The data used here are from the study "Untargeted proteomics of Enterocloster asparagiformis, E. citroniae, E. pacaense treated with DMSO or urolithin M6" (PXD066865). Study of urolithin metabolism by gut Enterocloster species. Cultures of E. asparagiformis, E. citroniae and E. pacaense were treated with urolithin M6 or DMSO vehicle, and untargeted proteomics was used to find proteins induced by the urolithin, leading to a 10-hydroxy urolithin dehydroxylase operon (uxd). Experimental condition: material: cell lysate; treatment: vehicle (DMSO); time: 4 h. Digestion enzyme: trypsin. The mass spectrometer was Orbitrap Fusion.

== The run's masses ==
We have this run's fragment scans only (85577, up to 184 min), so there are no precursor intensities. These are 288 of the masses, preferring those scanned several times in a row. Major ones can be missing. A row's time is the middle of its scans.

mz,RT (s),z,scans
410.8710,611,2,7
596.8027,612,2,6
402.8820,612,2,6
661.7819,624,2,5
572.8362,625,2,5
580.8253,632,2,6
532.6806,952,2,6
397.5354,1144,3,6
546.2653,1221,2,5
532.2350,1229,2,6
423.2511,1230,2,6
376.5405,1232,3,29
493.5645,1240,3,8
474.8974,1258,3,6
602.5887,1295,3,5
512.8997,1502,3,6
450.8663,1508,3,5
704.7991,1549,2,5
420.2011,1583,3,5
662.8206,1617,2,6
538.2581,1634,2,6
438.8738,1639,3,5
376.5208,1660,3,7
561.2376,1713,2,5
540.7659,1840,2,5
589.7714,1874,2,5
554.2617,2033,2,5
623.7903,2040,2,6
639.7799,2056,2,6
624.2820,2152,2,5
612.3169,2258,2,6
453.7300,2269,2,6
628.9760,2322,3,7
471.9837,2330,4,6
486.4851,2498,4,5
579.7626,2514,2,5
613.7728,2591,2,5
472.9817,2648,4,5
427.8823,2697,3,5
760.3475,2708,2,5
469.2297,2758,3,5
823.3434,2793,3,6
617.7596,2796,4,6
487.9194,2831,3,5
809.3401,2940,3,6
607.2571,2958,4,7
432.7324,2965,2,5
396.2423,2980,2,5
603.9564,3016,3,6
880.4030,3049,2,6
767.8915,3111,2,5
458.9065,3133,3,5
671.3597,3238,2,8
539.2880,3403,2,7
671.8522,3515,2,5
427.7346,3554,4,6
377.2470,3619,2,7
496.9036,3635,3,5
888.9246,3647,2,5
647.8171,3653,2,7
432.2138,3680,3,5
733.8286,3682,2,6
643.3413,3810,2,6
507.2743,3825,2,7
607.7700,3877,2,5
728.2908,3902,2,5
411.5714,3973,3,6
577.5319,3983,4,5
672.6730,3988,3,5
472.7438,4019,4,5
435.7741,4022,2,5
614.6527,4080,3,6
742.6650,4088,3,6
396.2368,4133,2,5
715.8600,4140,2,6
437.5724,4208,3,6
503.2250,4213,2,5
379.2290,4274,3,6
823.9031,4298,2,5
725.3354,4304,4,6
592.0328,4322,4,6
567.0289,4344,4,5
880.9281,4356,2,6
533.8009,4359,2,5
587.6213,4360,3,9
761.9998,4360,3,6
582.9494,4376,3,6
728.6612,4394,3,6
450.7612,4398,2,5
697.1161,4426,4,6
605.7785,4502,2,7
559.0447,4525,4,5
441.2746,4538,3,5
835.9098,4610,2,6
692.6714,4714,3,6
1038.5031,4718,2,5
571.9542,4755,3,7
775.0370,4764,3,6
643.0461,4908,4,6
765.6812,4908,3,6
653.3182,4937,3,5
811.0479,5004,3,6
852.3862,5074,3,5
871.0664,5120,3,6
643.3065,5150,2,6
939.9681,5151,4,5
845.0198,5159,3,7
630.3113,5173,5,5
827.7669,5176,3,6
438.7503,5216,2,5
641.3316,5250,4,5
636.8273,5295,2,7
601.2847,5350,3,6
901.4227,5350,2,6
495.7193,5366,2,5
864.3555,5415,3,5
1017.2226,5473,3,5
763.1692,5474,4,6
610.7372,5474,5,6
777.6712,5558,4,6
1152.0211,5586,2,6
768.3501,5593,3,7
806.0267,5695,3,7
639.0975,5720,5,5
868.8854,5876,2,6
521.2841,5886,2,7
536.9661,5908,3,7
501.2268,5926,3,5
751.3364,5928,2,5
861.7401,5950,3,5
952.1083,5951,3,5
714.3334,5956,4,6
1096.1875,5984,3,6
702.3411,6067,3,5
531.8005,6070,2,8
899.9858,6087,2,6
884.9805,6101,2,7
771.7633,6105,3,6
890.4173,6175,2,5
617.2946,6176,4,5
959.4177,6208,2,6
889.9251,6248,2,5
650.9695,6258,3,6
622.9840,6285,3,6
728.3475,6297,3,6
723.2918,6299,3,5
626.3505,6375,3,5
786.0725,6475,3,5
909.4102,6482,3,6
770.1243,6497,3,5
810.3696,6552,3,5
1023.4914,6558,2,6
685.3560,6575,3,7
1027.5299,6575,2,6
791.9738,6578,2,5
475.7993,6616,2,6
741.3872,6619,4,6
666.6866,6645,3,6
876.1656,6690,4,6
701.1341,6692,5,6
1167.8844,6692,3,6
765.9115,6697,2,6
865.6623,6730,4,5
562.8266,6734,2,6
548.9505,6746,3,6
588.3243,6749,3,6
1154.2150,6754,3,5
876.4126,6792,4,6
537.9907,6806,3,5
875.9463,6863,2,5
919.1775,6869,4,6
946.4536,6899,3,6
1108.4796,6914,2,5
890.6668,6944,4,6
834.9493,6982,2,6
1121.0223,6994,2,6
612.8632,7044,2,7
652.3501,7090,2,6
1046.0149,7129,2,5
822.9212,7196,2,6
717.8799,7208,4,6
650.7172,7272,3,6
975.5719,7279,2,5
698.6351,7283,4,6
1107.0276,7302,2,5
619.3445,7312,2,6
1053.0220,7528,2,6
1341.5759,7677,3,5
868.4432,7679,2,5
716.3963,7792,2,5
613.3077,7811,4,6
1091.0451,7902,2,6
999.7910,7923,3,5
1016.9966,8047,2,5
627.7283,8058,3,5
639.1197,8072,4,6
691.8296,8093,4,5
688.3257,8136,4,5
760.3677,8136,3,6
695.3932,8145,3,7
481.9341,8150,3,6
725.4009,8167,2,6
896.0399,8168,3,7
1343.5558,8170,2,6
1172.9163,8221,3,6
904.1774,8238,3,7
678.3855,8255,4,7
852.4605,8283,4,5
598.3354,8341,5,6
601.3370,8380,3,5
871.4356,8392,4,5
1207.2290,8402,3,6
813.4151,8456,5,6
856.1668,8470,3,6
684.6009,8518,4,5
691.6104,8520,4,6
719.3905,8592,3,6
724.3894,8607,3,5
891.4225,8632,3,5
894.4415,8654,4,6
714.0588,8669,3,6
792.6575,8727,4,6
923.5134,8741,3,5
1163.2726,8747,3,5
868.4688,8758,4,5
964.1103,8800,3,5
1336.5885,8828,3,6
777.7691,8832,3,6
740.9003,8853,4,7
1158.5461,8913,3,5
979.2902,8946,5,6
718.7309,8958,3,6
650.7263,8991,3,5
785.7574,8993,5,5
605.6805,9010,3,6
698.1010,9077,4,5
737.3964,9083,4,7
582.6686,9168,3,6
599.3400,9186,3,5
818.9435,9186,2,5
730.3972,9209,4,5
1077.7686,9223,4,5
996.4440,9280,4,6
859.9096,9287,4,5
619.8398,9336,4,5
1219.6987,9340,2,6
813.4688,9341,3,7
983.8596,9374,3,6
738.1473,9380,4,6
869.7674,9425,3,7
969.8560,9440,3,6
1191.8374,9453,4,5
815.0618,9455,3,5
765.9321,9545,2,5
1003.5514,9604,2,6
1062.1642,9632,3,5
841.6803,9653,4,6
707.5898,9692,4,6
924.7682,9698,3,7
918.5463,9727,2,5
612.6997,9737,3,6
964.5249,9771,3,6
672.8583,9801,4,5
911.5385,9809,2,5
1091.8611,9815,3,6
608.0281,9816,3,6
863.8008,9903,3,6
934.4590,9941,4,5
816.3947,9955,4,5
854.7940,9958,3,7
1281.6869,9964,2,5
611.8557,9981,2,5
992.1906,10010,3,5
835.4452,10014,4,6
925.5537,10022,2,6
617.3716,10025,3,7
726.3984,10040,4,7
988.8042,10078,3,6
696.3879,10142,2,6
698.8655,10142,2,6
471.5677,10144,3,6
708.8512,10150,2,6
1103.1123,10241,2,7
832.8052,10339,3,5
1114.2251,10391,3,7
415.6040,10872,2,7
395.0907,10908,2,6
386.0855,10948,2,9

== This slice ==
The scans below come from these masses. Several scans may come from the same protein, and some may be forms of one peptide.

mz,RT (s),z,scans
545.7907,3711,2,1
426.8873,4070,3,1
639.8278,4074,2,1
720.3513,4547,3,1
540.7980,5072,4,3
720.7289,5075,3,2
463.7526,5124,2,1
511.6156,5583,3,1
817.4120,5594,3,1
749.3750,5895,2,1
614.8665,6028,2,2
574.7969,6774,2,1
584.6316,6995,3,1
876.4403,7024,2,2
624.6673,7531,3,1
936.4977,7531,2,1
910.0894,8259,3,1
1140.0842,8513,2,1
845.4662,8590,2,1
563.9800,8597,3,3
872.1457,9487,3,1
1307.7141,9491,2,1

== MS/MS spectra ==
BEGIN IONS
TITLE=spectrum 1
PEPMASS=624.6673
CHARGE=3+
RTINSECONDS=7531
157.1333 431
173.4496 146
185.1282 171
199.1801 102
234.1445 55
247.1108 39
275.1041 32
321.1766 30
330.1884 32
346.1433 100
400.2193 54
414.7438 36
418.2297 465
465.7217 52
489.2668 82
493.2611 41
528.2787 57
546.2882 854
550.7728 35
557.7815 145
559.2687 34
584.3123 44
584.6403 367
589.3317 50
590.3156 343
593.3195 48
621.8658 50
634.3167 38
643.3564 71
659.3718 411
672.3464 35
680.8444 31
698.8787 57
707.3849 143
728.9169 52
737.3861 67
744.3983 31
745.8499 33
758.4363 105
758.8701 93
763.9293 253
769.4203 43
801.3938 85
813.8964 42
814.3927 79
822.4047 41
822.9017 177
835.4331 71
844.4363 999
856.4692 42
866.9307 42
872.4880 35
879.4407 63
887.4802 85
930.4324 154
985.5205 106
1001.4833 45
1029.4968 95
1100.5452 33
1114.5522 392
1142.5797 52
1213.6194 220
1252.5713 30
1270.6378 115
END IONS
Assigned peaks: 844.4363 = y15^2; 546.2882 = y6; 418.2297 = y4; 157.1333 = a2; 659.3718 = y7; 1114.5522 = b9; 763.9293 = y14^2; 1213.6194 = b10; 185.1282 = b2; 557.7815 = b9^2; 707.3849 = y13^2; 985.5205 = b8; 758.4363 = y8; 346.1433 = b3; 887.4802 = y9; 489.2668 = y5; 835.4331 = y15-H2O^2; 643.3564 = y12^2; 698.8787 = y13-NH3^2; 528.2787 = y6-H2O; 234.1445 = y2; 400.2193 = y4-H2O; 856.4692 = b7; 493.2611 = b8^2; 247.1108 = internal LC[+58.0055]-CO; 559.2687 = internal C[+58.0055]LQR; 275.1041 = internal LC[+58.0055]; 330.1884 = y7^2; 321.1766 = y3
Leading candidate: ALC[+58.0055]LQRLEEVLGAPSSK [90%]
Protein: Bifunctional diguanylate cyclase/phosphodiesterase (WMQ36_24995, A0ABV1DEK7, Enterocloster hominis)

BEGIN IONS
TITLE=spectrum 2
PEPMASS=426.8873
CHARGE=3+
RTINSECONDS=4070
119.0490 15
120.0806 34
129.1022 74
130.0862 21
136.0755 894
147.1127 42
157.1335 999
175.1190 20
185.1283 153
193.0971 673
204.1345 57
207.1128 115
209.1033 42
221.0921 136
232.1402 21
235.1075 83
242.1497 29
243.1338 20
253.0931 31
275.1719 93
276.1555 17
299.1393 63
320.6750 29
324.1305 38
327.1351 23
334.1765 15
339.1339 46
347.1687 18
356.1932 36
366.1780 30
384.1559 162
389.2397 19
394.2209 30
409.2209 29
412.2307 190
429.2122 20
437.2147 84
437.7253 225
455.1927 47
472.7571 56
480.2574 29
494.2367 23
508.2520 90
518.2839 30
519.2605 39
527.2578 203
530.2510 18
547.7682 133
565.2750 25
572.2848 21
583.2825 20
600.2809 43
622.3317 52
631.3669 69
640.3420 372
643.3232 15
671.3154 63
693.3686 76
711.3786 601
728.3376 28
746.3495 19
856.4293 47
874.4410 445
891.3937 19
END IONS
Assigned peaks: 157.1335 = a2; 136.0755 = imm(Y); 193.0971 = internal GY-CO; 711.3786 = y7; 874.4410 = y8; 640.3420 = y6; 437.7253 = y8^2; 527.2578 = y5; 412.2307 = y4; 384.1559 = internal GYY; 185.1283 = b2; 221.0921 = internal GY; 547.7682 = y10^2; 207.1128 = internal YA-CO; 275.1719 = y3; 437.2147 = internal ALDH; 235.1075 = internal YA; 693.3686 = y7-H2O; 129.1022 = y1-H2O; 299.1393 = internal YY-CO; 204.1345 = y2; 622.3317 = y6-H2O; 455.1927 = internal GYYA; 856.4293 = y8-H2O; 209.1033 = internal HA; 147.1127 = y1; 519.2605 = y9^2; 324.1305 = internal DHA; 356.1932 = y7^2; 253.0931 = internal DH; 394.2209 = y4-H2O; 366.1780 = internal LDH; 320.6750 = y6^2; 242.1497 = b3; 327.1351 = internal YY; 130.0862 = y1-NH3; 429.2122 = y8-NH3^2; 334.1765 = internal IGY
Leading candidate: AIGYYALDHAGK [99%]
Protein: Bifunctional diguanylate cyclase/phosphodiesterase (WMQ36_24995, A0ABV1DEK7, Enterocloster hominis)

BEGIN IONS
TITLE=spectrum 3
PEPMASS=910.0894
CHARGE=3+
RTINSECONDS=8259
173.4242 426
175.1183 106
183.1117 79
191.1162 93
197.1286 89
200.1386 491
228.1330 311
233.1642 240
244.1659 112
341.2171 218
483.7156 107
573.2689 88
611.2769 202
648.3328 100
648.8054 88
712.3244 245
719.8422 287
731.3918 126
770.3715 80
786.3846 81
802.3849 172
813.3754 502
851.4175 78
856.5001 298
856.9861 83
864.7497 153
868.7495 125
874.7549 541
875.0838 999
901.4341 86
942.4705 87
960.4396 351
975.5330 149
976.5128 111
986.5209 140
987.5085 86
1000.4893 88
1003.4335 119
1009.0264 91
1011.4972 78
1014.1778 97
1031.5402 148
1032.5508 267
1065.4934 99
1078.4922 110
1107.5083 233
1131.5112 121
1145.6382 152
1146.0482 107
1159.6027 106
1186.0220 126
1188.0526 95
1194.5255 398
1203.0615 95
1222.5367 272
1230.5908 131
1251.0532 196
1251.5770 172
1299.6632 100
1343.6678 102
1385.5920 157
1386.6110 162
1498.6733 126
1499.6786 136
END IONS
Assigned peaks: 813.3754 = y7; 200.1386 = a2; 1194.5255 = y20^2; 960.4396 = y8; 228.1330 = b2; 1222.5367 = y10; 712.3244 = y6; 1107.5083 = y9; 341.2171 = b3; 611.2769 = y5; 1251.0532 = y21^2; 802.3849 = b14-H2O^2; 1385.5920 = y11; 1499.6786 = y12 M+1; 1230.5908 = b11; 1498.6733 = y12; 1186.0220 = y20-NH3^2; 1131.5112 = b10; 1003.4335 = b9; 1078.4922 = y18^2; 175.1183 = y1; 1343.6678 = b12; 573.2689 = b5
Leading candidate: NLIC[+58.0055]ASNDNKVLYDFFTTGTYDR [90%]
Protein: Threonine synthase (ABID13_004020, A0ABV2G243, Enterocloster citroniae)

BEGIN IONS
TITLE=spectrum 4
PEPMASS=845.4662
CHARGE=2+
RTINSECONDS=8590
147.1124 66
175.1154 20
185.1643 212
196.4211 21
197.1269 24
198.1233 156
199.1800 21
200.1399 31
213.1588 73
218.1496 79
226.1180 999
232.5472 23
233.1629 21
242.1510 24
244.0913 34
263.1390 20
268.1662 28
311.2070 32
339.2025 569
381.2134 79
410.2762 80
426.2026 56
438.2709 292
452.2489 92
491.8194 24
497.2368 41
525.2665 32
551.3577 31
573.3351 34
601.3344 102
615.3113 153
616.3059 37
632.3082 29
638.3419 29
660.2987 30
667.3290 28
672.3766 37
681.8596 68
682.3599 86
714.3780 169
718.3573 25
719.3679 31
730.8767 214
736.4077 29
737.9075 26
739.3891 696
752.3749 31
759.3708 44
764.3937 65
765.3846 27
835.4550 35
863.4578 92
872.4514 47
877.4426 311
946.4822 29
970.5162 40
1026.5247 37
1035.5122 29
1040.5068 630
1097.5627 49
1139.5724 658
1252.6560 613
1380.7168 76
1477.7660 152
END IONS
Assigned peaks: 226.1180 = internal PQ; 739.3891 = y12^2; 1139.5724 = y9; 1040.5068 = y8; 1252.6560 = y10; 339.2025 = internal PQI; 877.4426 = y7; 438.2709 = b4; 730.8767 = y12-NH3^2; 185.1643 = a2; 714.3780 = y6; 198.1233 = internal PQ-CO; 615.3113 = y5; 1477.7660 = y12; 601.3344 = internal PQIVY; 452.2489 = y4; 410.2762 = a4; 381.2134 = y3; 218.1496 = y2; 1380.7168 = y11; 213.1588 = b2; 147.1124 = y1; 764.3937 = internal PQIVYY; 426.2026 = internal VYY; 497.2368 = internal YVYA; 525.2665 = internal VYYV; 551.3577 = b5; 200.1399 = y2-H2O; 242.1510 = internal QI; 197.1269 = internal VP; 263.1390 = internal VY
Leading candidate: LVPQIVYYVYAYAK [99%]
Protein: Threonine synthase (ABID13_004020, A0ABV2G243, Enterocloster citroniae)

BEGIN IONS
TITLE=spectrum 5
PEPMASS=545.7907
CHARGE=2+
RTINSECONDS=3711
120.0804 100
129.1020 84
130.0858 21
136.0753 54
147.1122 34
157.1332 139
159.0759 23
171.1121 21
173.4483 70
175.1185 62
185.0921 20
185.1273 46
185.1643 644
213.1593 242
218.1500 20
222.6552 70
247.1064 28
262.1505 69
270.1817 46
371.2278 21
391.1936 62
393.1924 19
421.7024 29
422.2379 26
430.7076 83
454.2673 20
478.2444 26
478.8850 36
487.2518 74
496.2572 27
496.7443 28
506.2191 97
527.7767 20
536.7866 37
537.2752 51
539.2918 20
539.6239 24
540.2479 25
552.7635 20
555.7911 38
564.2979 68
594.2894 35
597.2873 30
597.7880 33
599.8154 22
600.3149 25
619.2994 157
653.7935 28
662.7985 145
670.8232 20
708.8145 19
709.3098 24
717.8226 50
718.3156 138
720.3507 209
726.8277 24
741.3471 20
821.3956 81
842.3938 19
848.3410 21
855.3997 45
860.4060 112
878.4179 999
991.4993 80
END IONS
Assigned peaks: 878.4179 = y8; 185.1643 = a2; 213.1593 = b2; 720.3507 = y6; 619.2994 = y5; 860.4060 = y8-H2O; 506.2191 = y4; 430.7076 = y8-H2O^2; 821.3956 = y7; 991.4993 = y9; 487.2518 = y9-H2O^2; 262.1505 = y2; 391.1936 = y3; 175.1185 = y1; 537.2752 = precursor-NH3^2; 270.1817 = b3; 536.7866 = precursor-H2O^2; 496.2572 = y9^2; 159.0759 = internal GT; 371.2278 = b4; 171.1121 = internal LG; 454.2673 = b5-H2O
Leading candidate: VLGTTLDESR [99%]
Protein: Bifunctional diguanylate cyclase/phosphodiesterase (WMQ36_24995, A0ABV1DEK7, Enterocloster hominis)

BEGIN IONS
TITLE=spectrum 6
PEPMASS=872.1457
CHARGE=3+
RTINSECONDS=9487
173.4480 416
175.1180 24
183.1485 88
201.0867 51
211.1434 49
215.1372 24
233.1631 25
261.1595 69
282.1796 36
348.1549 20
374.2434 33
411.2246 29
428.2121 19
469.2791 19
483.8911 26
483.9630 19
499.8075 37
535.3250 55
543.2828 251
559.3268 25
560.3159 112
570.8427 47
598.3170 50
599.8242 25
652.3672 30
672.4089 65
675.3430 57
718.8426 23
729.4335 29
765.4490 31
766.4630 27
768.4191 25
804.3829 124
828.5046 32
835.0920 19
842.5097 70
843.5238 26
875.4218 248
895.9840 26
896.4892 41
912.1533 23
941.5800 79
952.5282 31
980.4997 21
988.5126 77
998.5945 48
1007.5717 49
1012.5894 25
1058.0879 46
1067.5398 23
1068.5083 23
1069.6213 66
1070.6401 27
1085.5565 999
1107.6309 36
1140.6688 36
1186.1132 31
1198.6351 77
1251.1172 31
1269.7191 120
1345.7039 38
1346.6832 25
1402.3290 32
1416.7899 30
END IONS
Assigned peaks: 1085.5565 = y10; 543.2828 = y10^2; 875.4218 = y8; 804.3829 = y7; 1269.7191 = b13; 560.3159 = y5; 183.1485 = internal LP-CO; 941.5800 = b9; 1198.6351 = y11; 988.5126 = y9; 842.5097 = b8; 261.1595 = b2; 672.4089 = b6; 675.3430 = y6; 201.0867 = internal AE; 211.1434 = internal LP; 998.5945 = b10; 1345.7039 = y12; 1140.6688 = b12; 282.1796 = internal PIA; 374.2434 = b3; 1416.7899 = b14; 411.2246 = internal PIAE; 729.4335 = b7; 599.8242 = y11^2; 233.1631 = a2; 559.3268 = b5; 175.1180 = y1; 1067.5398 = y10-H2O; 348.1549 = internal AEF
Leading candidate: IFIQGIGLVGAAEFLPIAEDSGQIR [99%]
Protein: Bifunctional diguanylate cyclase/phosphodiesterase (WMQ36_24995, A0ABV1DEK7, Enterocloster hominis)

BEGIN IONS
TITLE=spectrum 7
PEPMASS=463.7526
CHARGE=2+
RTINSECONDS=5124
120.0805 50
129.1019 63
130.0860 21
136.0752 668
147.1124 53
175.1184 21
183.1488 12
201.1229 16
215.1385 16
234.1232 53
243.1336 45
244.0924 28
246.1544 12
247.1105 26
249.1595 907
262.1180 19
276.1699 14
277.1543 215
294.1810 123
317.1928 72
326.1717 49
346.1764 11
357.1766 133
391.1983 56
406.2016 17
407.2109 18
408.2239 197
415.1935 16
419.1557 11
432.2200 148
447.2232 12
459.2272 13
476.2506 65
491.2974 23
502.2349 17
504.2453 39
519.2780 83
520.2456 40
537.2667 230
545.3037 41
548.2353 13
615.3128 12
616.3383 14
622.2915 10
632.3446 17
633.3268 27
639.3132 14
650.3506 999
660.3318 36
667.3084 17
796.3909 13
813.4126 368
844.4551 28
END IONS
Assigned peaks: 650.3506 = y5; 249.1595 = a2; 136.0752 = imm(Y); 813.4126 = y6; 537.2667 = y4; 277.1543 = b2; 408.2239 = y3; 357.1766 = internal LEN; 294.1810 = y2; 519.2780 = b4; 129.1019 = y1-H2O; 391.1983 = y3-NH3; 234.1232 = internal NF-CO; 147.1124 = y1; 120.0805 = imm(F); 243.1336 = internal LE; 504.2453 = internal LENF; 244.0924 = internal EN; 633.3268 = b5; 130.0860 = y1-NH3; 262.1180 = internal NF; 407.2109 = y6^2; 632.3446 = y5-H2O; 215.1385 = internal LE-CO; 276.1699 = y2-H2O; 796.3909 = y6-NH3; 615.3128 = b5-H2O
Leading candidate: LYLENFK [95%]
Protein: Bifunctional diguanylate cyclase/phosphodiesterase (WMQ36_24995, A0ABV1DEK7, Enterocloster hominis)

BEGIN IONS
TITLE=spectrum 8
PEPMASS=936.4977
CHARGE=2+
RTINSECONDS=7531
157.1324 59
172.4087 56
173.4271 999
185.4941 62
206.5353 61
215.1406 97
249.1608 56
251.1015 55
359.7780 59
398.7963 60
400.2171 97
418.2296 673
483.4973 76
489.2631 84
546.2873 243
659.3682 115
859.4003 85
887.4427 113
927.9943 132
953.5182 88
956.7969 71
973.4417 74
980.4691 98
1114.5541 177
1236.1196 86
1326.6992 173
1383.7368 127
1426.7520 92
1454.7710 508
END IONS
Same neutral mass as scan 1, in a different charge state and at about the same time. Shared peaks include that scan's b9, y4, y5, y6 and y7.
Assigned peaks: 418.2296 = y4; 1454.7710 = b13; 546.2873 = y6; 1114.5541 = b9; 1326.6992 = b11; 927.9943 = precursor-NH3^2; 1383.7368 = b12; 659.3682 = y7; 400.2171 = y4-H2O; 489.2631 = y5; 157.1324 = a2
Leading candidate: ALC[+58.0055]LQRLEEVLGAPSSK [90%]
Protein: Bifunctional diguanylate cyclase/phosphodiesterase (WMQ36_24995, A0ABV1DEK7, Enterocloster hominis)

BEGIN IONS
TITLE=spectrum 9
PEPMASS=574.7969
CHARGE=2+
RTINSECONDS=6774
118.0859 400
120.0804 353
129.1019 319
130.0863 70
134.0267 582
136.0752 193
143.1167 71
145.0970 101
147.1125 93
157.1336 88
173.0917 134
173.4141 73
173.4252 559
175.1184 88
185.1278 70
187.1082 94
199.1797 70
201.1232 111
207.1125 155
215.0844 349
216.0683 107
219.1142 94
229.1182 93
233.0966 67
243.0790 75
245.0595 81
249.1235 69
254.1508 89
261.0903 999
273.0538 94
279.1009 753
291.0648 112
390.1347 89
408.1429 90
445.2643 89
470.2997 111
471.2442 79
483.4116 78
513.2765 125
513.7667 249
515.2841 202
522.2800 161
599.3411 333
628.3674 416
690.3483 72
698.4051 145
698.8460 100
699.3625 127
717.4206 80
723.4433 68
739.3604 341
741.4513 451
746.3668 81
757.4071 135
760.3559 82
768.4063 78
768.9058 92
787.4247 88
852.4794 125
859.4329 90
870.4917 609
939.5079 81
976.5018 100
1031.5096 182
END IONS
Assigned peaks: 261.0903 = y2-H2O; 279.1009 = y2; 870.4917 = b8; 741.4513 = b7; 628.3674 = b6; 118.0859 = y1; 515.2841 = b5; 1031.5096 = b9; 173.0917 = b2; 852.4794 = b8-H2O; 470.2997 = internal KDIL; 145.0970 = a2; 976.5018 = y8; 408.1429 = y3; 254.1508 = b3-H2O; 390.1347 = y3-H2O; 471.2442 = internal DILE; 723.4433 = b7-H2O
Leading candidate: ATVKDILEC[+58.0055]V [90%]
Protein: Threonine synthase (ABID13_004020, A0ABV2G243, Enterocloster citroniae)

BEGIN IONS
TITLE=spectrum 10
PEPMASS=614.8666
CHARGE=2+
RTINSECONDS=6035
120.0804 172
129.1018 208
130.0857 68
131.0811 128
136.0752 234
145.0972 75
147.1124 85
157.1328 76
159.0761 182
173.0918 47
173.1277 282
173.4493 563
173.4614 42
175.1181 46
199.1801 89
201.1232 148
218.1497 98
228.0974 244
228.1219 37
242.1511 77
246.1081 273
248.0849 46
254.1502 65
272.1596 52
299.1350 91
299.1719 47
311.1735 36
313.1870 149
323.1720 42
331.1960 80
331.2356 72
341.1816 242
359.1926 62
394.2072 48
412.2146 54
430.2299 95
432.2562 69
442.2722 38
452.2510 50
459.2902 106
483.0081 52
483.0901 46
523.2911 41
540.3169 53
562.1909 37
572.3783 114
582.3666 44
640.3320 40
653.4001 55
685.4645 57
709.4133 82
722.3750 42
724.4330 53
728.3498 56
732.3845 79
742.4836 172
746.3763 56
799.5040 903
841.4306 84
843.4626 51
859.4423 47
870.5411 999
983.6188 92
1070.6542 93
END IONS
Assigned peaks: 870.5411 = y9; 799.5040 = y8; 246.1081 = b3; 228.0974 = b3-H2O; 341.1816 = b4-H2O; 129.1018 = y1-H2O; 159.0761 = b2; 742.4836 = y7; 313.1870 = internal QIA; 201.1232 = y2-NH3; 131.0811 = a2; 572.3783 = y5; 459.2902 = y4; 218.1497 = y2; 430.2299 = b5; 1070.6542 = y11; 983.6188 = y10; 147.1124 = y1; 331.1960 = a4; 242.1511 = internal IQ; 331.2356 = y3; 130.0857 = y1-NH3; 254.1502 = internal ASI-H2O; 359.1926 = b4; 685.4645 = y6; 412.2146 = b5-H2O; 272.1596 = internal ASI; 299.1719 = internal IAGG; 442.2722 = y4-NH3
Leading candidate: SASIAGGLIQIAK [99%]
Protein: Bifunctional diguanylate cyclase/phosphodiesterase (WMQ36_24995, A0ABV1DEK7, Enterocloster hominis)

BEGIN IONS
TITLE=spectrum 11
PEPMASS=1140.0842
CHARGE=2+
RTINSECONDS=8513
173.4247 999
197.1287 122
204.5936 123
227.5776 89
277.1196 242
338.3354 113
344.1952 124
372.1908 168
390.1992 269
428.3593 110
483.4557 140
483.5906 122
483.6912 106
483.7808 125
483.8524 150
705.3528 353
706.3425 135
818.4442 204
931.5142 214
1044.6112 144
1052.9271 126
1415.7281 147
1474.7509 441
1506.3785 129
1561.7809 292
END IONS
Assigned peaks: 1474.7509 = y13; 705.3528 = y6; 1561.7809 = y14; 390.1992 = b3; 277.1196 = b2; 931.5142 = y8; 818.4442 = y7; 372.1908 = b3-H2O; 1044.6112 = y9
Leading candidate: EFILTNSPSMDILISSNLER [90%]
Protein: Threonine synthase (ABID13_004020, A0ABV2G243, Enterocloster citroniae)

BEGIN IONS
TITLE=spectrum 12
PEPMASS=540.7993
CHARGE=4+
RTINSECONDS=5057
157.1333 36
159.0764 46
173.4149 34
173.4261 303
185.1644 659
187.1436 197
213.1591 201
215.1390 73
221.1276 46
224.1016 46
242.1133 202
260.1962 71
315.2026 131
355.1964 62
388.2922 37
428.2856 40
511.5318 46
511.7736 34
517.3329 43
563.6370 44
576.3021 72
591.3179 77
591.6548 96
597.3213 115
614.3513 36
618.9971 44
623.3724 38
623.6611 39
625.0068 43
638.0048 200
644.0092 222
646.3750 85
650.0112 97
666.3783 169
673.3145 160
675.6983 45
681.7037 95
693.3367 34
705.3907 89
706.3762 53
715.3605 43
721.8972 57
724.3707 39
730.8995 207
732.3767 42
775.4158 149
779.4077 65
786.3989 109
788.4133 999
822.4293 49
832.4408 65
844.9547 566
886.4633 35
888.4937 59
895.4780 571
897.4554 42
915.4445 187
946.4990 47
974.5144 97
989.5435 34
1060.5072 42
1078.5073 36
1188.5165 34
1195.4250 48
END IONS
Assigned peaks: 788.4133 = y13^2; 185.1644 = a2; 895.4780 = y15^2; 844.9547 = y14^2; 730.8995 = y12^2; 213.1591 = b2; 187.1436 = internal TL-CO; 666.3783 = y11^2; 775.4158 = y6; 597.3213 = y15^3; 650.0112 = y17^3; 974.5144 = y17^2; 646.3750 = y5; 215.1390 = internal TL; 260.1962 = y2; 779.4077 = y13-H2O^2; 888.4937 = y7; 721.8972 = y12-H2O^2; 822.4293 = b15^2; 159.0764 = internal GT; 563.6370 = y14^3; 517.3329 = y4; 388.2922 = y3; 614.3513 = y10-NH3^2; 989.5435 = y8
Leading candidate: VLGTTLDESRVTIEEEKLK [99%]
Protein: Bifunctional diguanylate cyclase/phosphodiesterase (WMQ36_24995, A0ABV1DEK7, Enterocloster hominis)

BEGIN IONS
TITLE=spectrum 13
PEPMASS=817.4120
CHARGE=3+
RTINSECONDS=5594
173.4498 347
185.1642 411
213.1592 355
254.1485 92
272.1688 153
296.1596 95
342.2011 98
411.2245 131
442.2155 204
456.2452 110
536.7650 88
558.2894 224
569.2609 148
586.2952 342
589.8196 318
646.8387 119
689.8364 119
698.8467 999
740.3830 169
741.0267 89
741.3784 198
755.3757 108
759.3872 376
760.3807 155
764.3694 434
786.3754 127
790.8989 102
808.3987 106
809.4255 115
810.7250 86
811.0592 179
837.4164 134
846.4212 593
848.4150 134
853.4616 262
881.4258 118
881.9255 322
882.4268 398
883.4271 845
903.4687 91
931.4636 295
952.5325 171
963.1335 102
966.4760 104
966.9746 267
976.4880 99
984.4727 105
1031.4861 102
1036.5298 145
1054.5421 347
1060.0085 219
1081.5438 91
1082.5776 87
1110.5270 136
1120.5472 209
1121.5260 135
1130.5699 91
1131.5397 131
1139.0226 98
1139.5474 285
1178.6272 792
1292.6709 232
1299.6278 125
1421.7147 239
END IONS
Assigned peaks: 698.8467 = y14^2; 883.4271 = y9; 846.4212 = y17^2; 759.3872 = b7; 1054.5421 = b10; 586.2952 = y6; 442.2155 = y9^2; 741.3784 = b7-H2O; 569.2609 = y6-NH3; 1036.5298 = b10-H2O; 837.4164 = y17-H2O^2; 1131.5397 = y11; 411.2245 = internal AELP; 786.3754 = y8; 1299.6278 = y13; 689.8364 = y14-H2O^2; 984.4727 = y10; 296.1596 = internal PPT
Leading candidate: DKTTAELPPTPPAFTPAEPAGEGR [90%]
Protein: Bifunctional diguanylate cyclase/phosphodiesterase (WMQ36_24995, A0ABV1DEK7, Enterocloster hominis)

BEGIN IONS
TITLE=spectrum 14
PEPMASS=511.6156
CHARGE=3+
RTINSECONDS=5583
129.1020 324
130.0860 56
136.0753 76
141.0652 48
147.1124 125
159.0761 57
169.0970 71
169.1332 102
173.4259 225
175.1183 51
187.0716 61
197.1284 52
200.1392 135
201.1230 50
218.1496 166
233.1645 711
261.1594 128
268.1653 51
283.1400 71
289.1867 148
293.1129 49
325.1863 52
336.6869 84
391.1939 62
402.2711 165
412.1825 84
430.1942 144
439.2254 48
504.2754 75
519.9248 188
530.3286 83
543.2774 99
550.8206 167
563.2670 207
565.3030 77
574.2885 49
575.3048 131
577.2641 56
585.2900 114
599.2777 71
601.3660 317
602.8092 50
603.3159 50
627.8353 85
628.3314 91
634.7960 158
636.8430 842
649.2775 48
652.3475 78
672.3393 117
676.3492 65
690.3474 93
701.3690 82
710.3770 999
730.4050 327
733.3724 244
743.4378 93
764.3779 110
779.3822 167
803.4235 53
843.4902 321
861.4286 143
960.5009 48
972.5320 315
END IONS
Assigned peaks: 710.3770 = y13^2; 636.8430 = y12^2; 233.1645 = a2; 730.4050 = y7; 129.1020 = y1-H2O; 843.4902 = y8; 601.3660 = y6; 972.5320 = y9; 550.8206 = y10^2; 218.1496 = y2; 402.2711 = y4; 289.1867 = y3; 430.1942 = internal GDKE; 200.1392 = y2-H2O; 261.1594 = b2; 147.1124 = y1; 672.3393 = b6-H2O; 690.3474 = b6; 628.3314 = y12-NH3^2; 627.8353 = y12-H2O^2; 530.3286 = y5; 701.3690 = y13-H2O^2; 130.0860 = y1-NH3; 803.4235 = b7; 201.1230 = y2-NH3
Leading candidate: LFGDKELEAQLAAK [99%]
Protein: Threonine synthase (ABID13_004020, A0ABV2G243, Enterocloster citroniae)
Another precursor seems to contribute: EYIPAVGAGIEEASK/3 at m/z 511.93, with 293.1129 = b2; 563.2670 = y5; 574.2885 = b5; 676.3492 = y6; 733.3724 = y7; 861.4286 = y9; 960.5009 = y10

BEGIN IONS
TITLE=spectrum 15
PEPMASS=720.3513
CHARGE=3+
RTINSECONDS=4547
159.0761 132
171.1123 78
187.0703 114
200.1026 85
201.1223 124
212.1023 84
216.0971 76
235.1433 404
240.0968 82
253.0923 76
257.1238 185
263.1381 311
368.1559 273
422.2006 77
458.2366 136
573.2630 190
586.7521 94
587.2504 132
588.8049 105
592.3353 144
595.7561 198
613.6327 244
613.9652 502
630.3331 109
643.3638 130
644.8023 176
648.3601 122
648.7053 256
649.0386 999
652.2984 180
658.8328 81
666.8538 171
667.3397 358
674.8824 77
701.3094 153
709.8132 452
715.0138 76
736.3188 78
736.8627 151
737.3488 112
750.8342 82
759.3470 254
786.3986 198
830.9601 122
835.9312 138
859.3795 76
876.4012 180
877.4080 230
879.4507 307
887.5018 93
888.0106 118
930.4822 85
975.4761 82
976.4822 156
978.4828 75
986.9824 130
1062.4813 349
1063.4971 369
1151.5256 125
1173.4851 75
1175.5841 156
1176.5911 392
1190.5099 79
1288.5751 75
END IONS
Assigned peaks: 879.4507 = y17^2; 786.3986 = y15^2; 644.8023 = y12^2; 736.8627 = y14^2; 835.9312 = y16^2; 159.0761 = a2; 986.9824 = y19^2; 1151.5256 = y11; 187.0703 = b2; 1288.5751 = y12; 978.4828 = y19-NH3^2
Leading candidate: GENTSVVAIHGNFDDAQTGVK [80%]
Protein: Threonine synthase (ABID13_004020, A0ABV2G243, Enterocloster citroniae), if the peptide is right

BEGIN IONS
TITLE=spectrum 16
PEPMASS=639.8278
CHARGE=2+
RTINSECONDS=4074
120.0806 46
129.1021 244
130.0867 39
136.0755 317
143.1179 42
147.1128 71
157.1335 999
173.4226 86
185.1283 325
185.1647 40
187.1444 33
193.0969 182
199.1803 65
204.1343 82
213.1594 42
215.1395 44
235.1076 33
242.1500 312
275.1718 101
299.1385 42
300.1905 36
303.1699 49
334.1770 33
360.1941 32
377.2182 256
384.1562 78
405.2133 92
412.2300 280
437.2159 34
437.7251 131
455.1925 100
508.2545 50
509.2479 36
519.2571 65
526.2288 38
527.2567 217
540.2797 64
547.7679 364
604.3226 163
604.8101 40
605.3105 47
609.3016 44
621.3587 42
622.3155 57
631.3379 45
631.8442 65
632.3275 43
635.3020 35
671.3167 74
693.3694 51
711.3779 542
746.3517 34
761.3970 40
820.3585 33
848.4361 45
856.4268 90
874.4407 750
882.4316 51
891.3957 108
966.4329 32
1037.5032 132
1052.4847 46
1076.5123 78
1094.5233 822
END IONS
Same neutral mass as scan 2, at another charge and at about the same time. Shared peaks include scan 2's y3, y4, y5, y7, y8, y8^2, y9^2 and y10^2.
Assigned peaks: 157.1335 = a2; 1094.5233 = y10; 874.4407 = y8; 711.3779 = y7; 547.7679 = y10^2; 185.1283 = b2; 136.0755 = imm(Y); 242.1500 = b3; 412.2300 = y4; 377.2182 = a4; 129.1021 = y1-H2O; 527.2567 = y5; 1037.5032 = y9; 437.7251 = y8^2; 275.1718 = y3; 455.1925 = internal GYYA; 405.2133 = b4; 856.4268 = y8-H2O; 204.1343 = y2; 384.1562 = internal GYY; 1076.5123 = y10-H2O; 147.1128 = y1; 519.2571 = y9^2; 693.3694 = y7-H2O; 130.0867 = y1-NH3; 509.2479 = y5-H2O; 437.2159 = internal ALDH; 334.1770 = internal IGY; 235.1076 = internal YA
Leading candidate: AIGYYALDHAGK [99%]
Protein: Bifunctional diguanylate cyclase/phosphodiesterase (WMQ36_24995, A0ABV1DEK7, Enterocloster hominis)

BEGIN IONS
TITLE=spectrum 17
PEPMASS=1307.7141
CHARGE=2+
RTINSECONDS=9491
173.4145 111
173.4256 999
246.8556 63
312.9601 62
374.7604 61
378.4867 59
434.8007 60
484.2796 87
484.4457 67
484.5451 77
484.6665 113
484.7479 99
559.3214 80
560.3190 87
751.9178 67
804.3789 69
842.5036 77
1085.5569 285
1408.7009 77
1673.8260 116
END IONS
The same neutral mass as scan 6, in a different charge state and at about the same time. Shared peaks include that scan's b5, b8, y5, y7 and y10.
Assigned peaks: 1085.5569 = y10; 1673.8260 = y16; 484.2796 = b4-H2O; 560.3190 = y5; 559.3214 = b5; 842.5036 = b8; 804.3789 = y7
Leading candidate: IFIQGIGLVGAAEFLPIAEDSGQIR [90%]
Protein: Bifunctional diguanylate cyclase/phosphodiesterase (WMQ36_24995, A0ABV1DEK7, Enterocloster hominis)

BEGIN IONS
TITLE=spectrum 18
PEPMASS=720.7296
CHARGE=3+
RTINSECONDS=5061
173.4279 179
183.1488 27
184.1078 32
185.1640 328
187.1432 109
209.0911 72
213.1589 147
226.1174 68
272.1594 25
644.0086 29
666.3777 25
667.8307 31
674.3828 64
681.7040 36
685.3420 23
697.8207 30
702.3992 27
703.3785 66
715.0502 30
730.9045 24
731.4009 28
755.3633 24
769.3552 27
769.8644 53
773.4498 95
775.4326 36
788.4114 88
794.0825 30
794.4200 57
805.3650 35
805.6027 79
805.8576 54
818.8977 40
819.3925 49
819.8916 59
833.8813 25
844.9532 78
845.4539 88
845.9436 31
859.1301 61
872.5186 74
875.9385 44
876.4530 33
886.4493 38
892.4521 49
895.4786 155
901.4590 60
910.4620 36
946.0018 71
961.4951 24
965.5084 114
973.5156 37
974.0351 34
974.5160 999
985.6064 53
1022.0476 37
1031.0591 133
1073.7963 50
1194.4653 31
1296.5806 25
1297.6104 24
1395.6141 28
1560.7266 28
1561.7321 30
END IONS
The same neutral mass as scan 12, in a different charge state and at about the same time. Shared peaks include scan 12's b2, y11^2, y12^2, y13^2, y14^2, y15^2 and y17^2.
Assigned peaks: 974.5160 = y17^2; 185.1640 = a2; 895.4786 = y15^2; 213.1589 = b2; 1031.0591 = y18^2; 965.5084 = y17-H2O^2; 845.4539 = y14^2 M+1; 788.4114 = y13^2; 844.9532 = y14^2; 946.0018 = y16^2; 1022.0476 = y18-H2O^2; 715.0502 = precursor-NH3^3; 731.4009 = y12^2 M+1; 272.1594 = internal LGT; 666.3777 = y11^2; 730.9045 = y12^2
Leading candidate: VLGTTLDESRVTIEEEKLK [99%]
Protein: Bifunctional diguanylate cyclase/phosphodiesterase (WMQ36_24995, A0ABV1DEK7, Enterocloster hominis)

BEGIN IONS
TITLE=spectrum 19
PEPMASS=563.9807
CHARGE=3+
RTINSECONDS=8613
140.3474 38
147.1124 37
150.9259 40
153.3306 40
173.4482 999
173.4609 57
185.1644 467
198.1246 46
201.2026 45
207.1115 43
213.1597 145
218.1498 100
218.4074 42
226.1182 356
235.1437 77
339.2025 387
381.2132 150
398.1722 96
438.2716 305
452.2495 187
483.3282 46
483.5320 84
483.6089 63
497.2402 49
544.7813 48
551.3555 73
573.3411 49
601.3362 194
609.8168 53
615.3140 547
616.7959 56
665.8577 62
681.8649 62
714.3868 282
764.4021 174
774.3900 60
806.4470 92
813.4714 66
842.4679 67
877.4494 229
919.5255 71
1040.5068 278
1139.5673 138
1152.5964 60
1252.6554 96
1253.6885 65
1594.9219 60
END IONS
The same neutral mass as scan 4, in a different charge state and at about the same time. The peaks in common include that scan's y3, y4, y5, y6, y7, y8, y9 and y10.
Assigned peaks: 615.3140 = y5; 185.1644 = a2; 339.2025 = internal PQI; 226.1182 = internal PQ; 438.2716 = b4; 714.3868 = y6; 1040.5068 = y8; 877.4494 = y7; 601.3362 = internal PQIVY; 452.2495 = y4; 764.4021 = internal PQIVYY; 381.2132 = y3; 213.1597 = b2; 1139.5673 = y9; 218.1498 = y2; 398.1722 = internal YAY; 1252.6554 = y10; 551.3555 = b5; 497.2402 = internal YVYA; 198.1246 = internal PQ-CO; 147.1124 = y1
Leading candidate: LVPQIVYYVYAYAK [99%]
Protein: Threonine synthase (ABID13_004020, A0ABV2G243, Enterocloster citroniae)

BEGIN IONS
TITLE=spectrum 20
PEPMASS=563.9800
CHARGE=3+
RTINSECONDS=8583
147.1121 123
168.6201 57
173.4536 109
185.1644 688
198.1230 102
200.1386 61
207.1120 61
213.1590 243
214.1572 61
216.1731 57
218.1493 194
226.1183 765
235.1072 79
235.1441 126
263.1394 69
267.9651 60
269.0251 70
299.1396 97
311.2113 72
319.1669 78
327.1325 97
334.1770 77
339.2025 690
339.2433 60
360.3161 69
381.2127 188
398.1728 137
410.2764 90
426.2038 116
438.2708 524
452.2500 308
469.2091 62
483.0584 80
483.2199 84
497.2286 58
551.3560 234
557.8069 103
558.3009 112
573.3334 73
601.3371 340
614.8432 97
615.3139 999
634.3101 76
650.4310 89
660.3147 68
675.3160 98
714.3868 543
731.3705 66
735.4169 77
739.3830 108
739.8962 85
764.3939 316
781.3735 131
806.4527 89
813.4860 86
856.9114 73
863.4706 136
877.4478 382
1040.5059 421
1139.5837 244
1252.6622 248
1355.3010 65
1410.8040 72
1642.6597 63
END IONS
The same neutral mass as scan 4, in a different charge state and at about the same time. Recurring here: that scan's y4, y5, y6, y7, y8, y9, y10 and y12^2.
Assigned peaks: 615.3139 = y5; 226.1183 = internal PQ; 339.2025 = internal PQI; 185.1644 = a2; 714.3868 = y6; 438.2708 = b4; 1040.5059 = y8; 877.4478 = y7; 601.3371 = internal PQIVY; 764.3939 = internal PQIVYY; 452.2500 = y4; 1252.6622 = y10; 1139.5837 = y9; 213.1590 = b2; 551.3560 = b5; 218.1493 = y2; 381.2127 = y3; 398.1728 = internal YAY; 235.1441 = internal VY-CO; 147.1121 = y1; 426.2038 = internal VYY; 558.3009 = precursor-NH3^3; 739.3830 = y12^2; 198.1230 = internal PQ-CO; 327.1325 = internal YY; 299.1396 = internal YY-CO; 410.2764 = a4; 650.4310 = b6; 813.4860 = b7; 235.1072 = internal YA; 334.1770 = internal VYA; 263.1394 = internal VY; 469.2091 = internal YAYA; 200.1386 = y2-H2O; 207.1120 = internal YA-CO
Leading candidate: LVPQIVYYVYAYAK [99%]
Protein: Threonine synthase (ABID13_004020, A0ABV2G243, Enterocloster citroniae)

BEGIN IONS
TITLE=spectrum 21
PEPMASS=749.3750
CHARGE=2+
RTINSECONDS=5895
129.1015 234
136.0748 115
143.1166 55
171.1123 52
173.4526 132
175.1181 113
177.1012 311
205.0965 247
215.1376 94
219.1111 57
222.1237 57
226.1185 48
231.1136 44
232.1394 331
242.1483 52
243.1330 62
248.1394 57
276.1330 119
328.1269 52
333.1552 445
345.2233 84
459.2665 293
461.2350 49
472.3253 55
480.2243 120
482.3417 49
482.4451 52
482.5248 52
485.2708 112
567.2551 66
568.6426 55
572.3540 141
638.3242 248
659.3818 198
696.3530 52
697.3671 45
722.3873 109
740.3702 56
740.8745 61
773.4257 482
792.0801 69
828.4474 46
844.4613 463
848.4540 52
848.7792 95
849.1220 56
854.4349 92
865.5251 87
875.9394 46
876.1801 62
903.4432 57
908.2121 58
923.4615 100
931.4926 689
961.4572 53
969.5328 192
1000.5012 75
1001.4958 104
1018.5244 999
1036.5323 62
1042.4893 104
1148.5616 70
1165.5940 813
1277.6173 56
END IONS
Assigned peaks: 1018.5244 = y10; 1165.5940 = y11; 931.4926 = y9; 773.4257 = y7; 844.4613 = y8; 333.1552 = b3; 232.1394 = y2; 177.1012 = a2; 459.2665 = y4; 638.3242 = y12-H2O^2; 205.0965 = b2; 659.3818 = y6; 572.3540 = y5; 480.2243 = b4; 276.1330 = internal FQ; 175.1181 = y1; 1001.4958 = y10-NH3; 345.2233 = y3; 1148.5616 = y11-NH3; 567.2551 = b5; 740.8745 = precursor-H2O^2 M+1; 248.1394 = internal FQ-CO; 740.3702 = precursor-H2O^2; 143.1166 = internal IG-CO; 171.1123 = internal IG
Leading candidate: GFQFSSANSINIGR [99%]
Protein: Threonine synthase (ABID13_004020, A0ABV2G243, Enterocloster citroniae)

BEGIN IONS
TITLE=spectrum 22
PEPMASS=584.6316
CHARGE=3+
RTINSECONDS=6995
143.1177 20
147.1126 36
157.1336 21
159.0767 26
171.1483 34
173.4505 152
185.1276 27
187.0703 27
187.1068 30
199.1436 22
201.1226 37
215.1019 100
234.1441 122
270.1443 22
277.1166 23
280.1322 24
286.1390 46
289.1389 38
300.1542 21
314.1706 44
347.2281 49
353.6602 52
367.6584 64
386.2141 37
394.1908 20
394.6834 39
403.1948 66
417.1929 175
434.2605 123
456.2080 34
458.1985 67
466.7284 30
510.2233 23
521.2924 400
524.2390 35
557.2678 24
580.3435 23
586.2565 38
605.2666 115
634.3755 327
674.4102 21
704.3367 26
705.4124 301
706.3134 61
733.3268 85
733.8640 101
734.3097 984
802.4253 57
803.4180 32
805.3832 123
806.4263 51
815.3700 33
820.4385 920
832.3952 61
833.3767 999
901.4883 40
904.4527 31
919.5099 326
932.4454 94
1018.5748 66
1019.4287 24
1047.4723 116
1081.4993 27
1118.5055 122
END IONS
Assigned peaks: 833.3767 = b7; 734.3097 = b6; 820.4385 = y8; 521.2924 = y5; 634.3755 = y6; 919.5099 = y9; 705.4124 = y7; 417.1929 = b7^2; 805.3832 = a7; 434.2605 = y4; 1118.5055 = b10; 234.1441 = y2; 1047.4723 = b9; 605.2666 = b5; 215.1019 = internal VD; 932.4454 = b8; 458.1985 = b4; 1018.5748 = y10; 367.6584 = b6^2; 706.3134 = a6; 802.4253 = y8-H2O; 347.2281 = y3; 286.1390 = internal VDA; 314.1706 = internal VVD; 201.1226 = internal LS; 147.1126 = y1; 524.2390 = b9^2; 171.1483 = internal VV-CO; 815.3700 = b7-H2O; 803.4180 = y8-NH3; 904.4527 = a8; 466.7284 = b8^2; 187.1068 = internal VD-CO; 187.0703 = internal DA; 185.1276 = internal AL; 159.0767 = internal DA-CO; 277.1166 = internal EF; 199.1436 = internal VV; 300.1542 = internal DAL; 157.1336 = internal AL-CO
Leading candidate: GRDEFEVVDALSSLSK [99%]
Protein: Threonine synthase (ABID13_004020, A0ABV2G243, Enterocloster citroniae)

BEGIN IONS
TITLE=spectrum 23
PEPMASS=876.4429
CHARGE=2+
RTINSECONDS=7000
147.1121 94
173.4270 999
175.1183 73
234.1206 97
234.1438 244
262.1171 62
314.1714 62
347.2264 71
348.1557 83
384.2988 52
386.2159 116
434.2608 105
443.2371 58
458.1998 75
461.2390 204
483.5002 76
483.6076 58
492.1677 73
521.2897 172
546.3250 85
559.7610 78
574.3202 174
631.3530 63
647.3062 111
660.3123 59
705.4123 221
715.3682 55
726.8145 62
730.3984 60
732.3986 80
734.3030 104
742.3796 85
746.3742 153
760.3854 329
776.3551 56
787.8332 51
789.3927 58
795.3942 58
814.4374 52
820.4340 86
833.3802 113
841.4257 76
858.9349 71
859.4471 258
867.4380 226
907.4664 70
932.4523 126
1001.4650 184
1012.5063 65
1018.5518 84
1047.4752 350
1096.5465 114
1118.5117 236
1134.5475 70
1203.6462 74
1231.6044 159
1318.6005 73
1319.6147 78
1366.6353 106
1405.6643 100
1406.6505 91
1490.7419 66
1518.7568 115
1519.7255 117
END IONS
The same neutral mass as scan 22, at another charge and at about the same time. Shared peaks include scan 22's b10, y1, y2, y3, y4, y5, y7 and y8.
Assigned peaks: 1047.4752 = b9; 234.1438 = y2; 1118.5117 = b10; 867.4380 = precursor-H2O^2; 705.4123 = y7; 574.3202 = y11^2; 521.2897 = y5; 1231.6044 = b11; 932.4523 = b8; 1518.7568 = b14; 833.3802 = b7; 434.2608 = y4; 734.3030 = b6; 1405.6643 = b13; 147.1121 = y1; 820.4340 = y8; 559.7610 = b10^2; 458.1998 = b4; 347.2264 = y3; 1490.7419 = a14; 314.1714 = internal VVD
Leading candidate: GRDEFEVVDALSSLSK [99%]
Protein: Threonine synthase (ABID13_004020, A0ABV2G243, Enterocloster citroniae)

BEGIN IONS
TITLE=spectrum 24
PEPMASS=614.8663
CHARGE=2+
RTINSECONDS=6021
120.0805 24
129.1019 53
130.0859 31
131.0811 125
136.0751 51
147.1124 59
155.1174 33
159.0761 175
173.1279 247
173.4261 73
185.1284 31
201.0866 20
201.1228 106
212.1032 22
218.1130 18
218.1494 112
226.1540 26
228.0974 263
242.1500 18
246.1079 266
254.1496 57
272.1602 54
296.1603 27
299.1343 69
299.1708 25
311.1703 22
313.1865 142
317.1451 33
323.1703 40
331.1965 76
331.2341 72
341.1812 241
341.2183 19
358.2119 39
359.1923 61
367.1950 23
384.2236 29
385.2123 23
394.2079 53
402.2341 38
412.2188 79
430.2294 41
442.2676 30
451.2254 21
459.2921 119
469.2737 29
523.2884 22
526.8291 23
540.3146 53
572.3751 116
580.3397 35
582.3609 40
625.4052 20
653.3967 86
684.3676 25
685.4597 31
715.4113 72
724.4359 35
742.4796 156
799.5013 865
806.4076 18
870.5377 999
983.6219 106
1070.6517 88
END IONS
Same precursor as scan 10 and at about the same time. Shared peaks include that scan's y4, y5, y6, y7, y8, y9, y10 and y11.
Assigned peaks: 870.5377 = y9; 799.5013 = y8; 246.1079 = b3; 228.0974 = b3-H2O; 341.1812 = b4-H2O; 159.0761 = b2; 742.4796 = y7; 313.1865 = internal QIA; 131.0811 = a2; 459.2921 = y4; 572.3751 = y5; 218.1494 = y2; 983.6219 = y10; 201.1228 = y2-NH3; 1070.6517 = y11; 412.2188 = b5-H2O; 331.1965 = a4; 331.2341 = y3; 359.1923 = b4; 147.1124 = y1; 254.1496 = internal ASI-H2O; 272.1602 = internal ASI; 129.1019 = y1-H2O; 430.2294 = b5; 402.2341 = a5; 130.0859 = y1-NH3; 685.4597 = y6; 185.1284 = internal IA; 442.2676 = y4-NH3; 299.1708 = internal IAGG; 526.8291 = y11-H2O^2; 341.2183 = internal GGLI; 218.1130 = a3; 242.1500 = internal IQ
Leading candidate: SASIAGGLIQIAK [99%]
Protein: Bifunctional diguanylate cyclase/phosphodiesterase (WMQ36_24995, A0ABV1DEK7, Enterocloster hominis)

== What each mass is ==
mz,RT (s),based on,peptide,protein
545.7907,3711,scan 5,VLGTTLDESR,Bifunctional diguanylate cyclase/phosphodiesterase (A0ABV1DEK7)
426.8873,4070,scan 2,AIGYYALDHAGK,Bifunctional diguanylate cyclase/phosphodiesterase (A0ABV1DEK7)
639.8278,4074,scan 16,AIGYYALDHAGK,Bifunctional diguanylate cyclase/phosphodiesterase (A0ABV1DEK7)
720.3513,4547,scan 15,GENTSVVAIHGNFDDAQTGVK (uncertain),"Threonine synthase (A0ABV2G243), if the peptide is right"
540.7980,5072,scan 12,VLGTTLDESRVTIEEEKLK,Bifunctional diguanylate cyclase/phosphodiesterase (A0ABV1DEK7)
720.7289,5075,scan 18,VLGTTLDESRVTIEEEKLK,Bifunctional diguanylate cyclase/phosphodiesterase (A0ABV1DEK7)
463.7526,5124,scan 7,LYLENFK,Bifunctional diguanylate cyclase/phosphodiesterase (A0ABV1DEK7)
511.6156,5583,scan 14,LFGDKELEAQLAAK,Threonine synthase (A0ABV2G243)
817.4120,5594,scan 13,DKTTAELPPTPPAFTPAEPAGEGR,Bifunctional diguanylate cyclase/phosphodiesterase (A0ABV1DEK7)
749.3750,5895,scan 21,GFQFSSANSINIGR,Threonine synthase (A0ABV2G243)
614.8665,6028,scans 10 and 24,SASIAGGLIQIAK,Bifunctional diguanylate cyclase/phosphodiesterase (A0ABV1DEK7)
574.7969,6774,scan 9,ATVKDILEC[+58.0055]V,Threonine synthase (A0ABV2G243)
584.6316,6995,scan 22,GRDEFEVVDALSSLSK,Threonine synthase (A0ABV2G243)
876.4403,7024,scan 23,GRDEFEVVDALSSLSK,Threonine synthase (A0ABV2G243)
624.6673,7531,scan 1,ALC[+58.0055]LQRLEEVLGAPSSK,Bifunctional diguanylate cyclase/phosphodiesterase (A0ABV1DEK7)
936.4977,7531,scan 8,ALC[+58.0055]LQRLEEVLGAPSSK,Bifunctional diguanylate cyclase/phosphodiesterase (A0ABV1DEK7)
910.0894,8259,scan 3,NLIC[+58.0055]ASNDNKVLYDFFTTGTYDR,Threonine synthase (A0ABV2G243)
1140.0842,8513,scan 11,EFILTNSPSMDILISSNLER,Threonine synthase (A0ABV2G243)
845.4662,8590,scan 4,LVPQIVYYVYAYAK,Threonine synthase (A0ABV2G243)
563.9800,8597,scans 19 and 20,LVPQIVYYVYAYAK,Threonine synthase (A0ABV2G243)
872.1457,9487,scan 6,IFIQGIGLVGAAEFLPIAEDSGQIR,Bifunctional diguanylate cyclase/phosphodiesterase (A0ABV1DEK7)
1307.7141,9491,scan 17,IFIQGIGLVGAAEFLPIAEDSGQIR,Bifunctional diguanylate cyclase/phosphodiesterase (A0ABV1DEK7)

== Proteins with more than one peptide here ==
- Scans 1, 2, 5, 6, 7, 8, 10, 12, 13, 16, 17, 18 and 24: 8 peptides of Bifunctional diguanylate cyclase/phosphodiesterase (WMQ36_24995, A0ABV1DEK7, Enterocloster hominis). These scans cover residues 9-49, 55-61, 227-263, 379-391 and 436-454 of its 457 residues.
- Scans 3, 4, 9, 11, 14, 19, 20, 21, 22 and 23: 7 peptides of Threonine synthase (ABID13_004020, A0ABV2G243, Enterocloster citroniae). These scans cover residues 206-247, 287-309, 312-331, 446-461 and 489-498 of its 498 residues. Scan 15 may belong here too.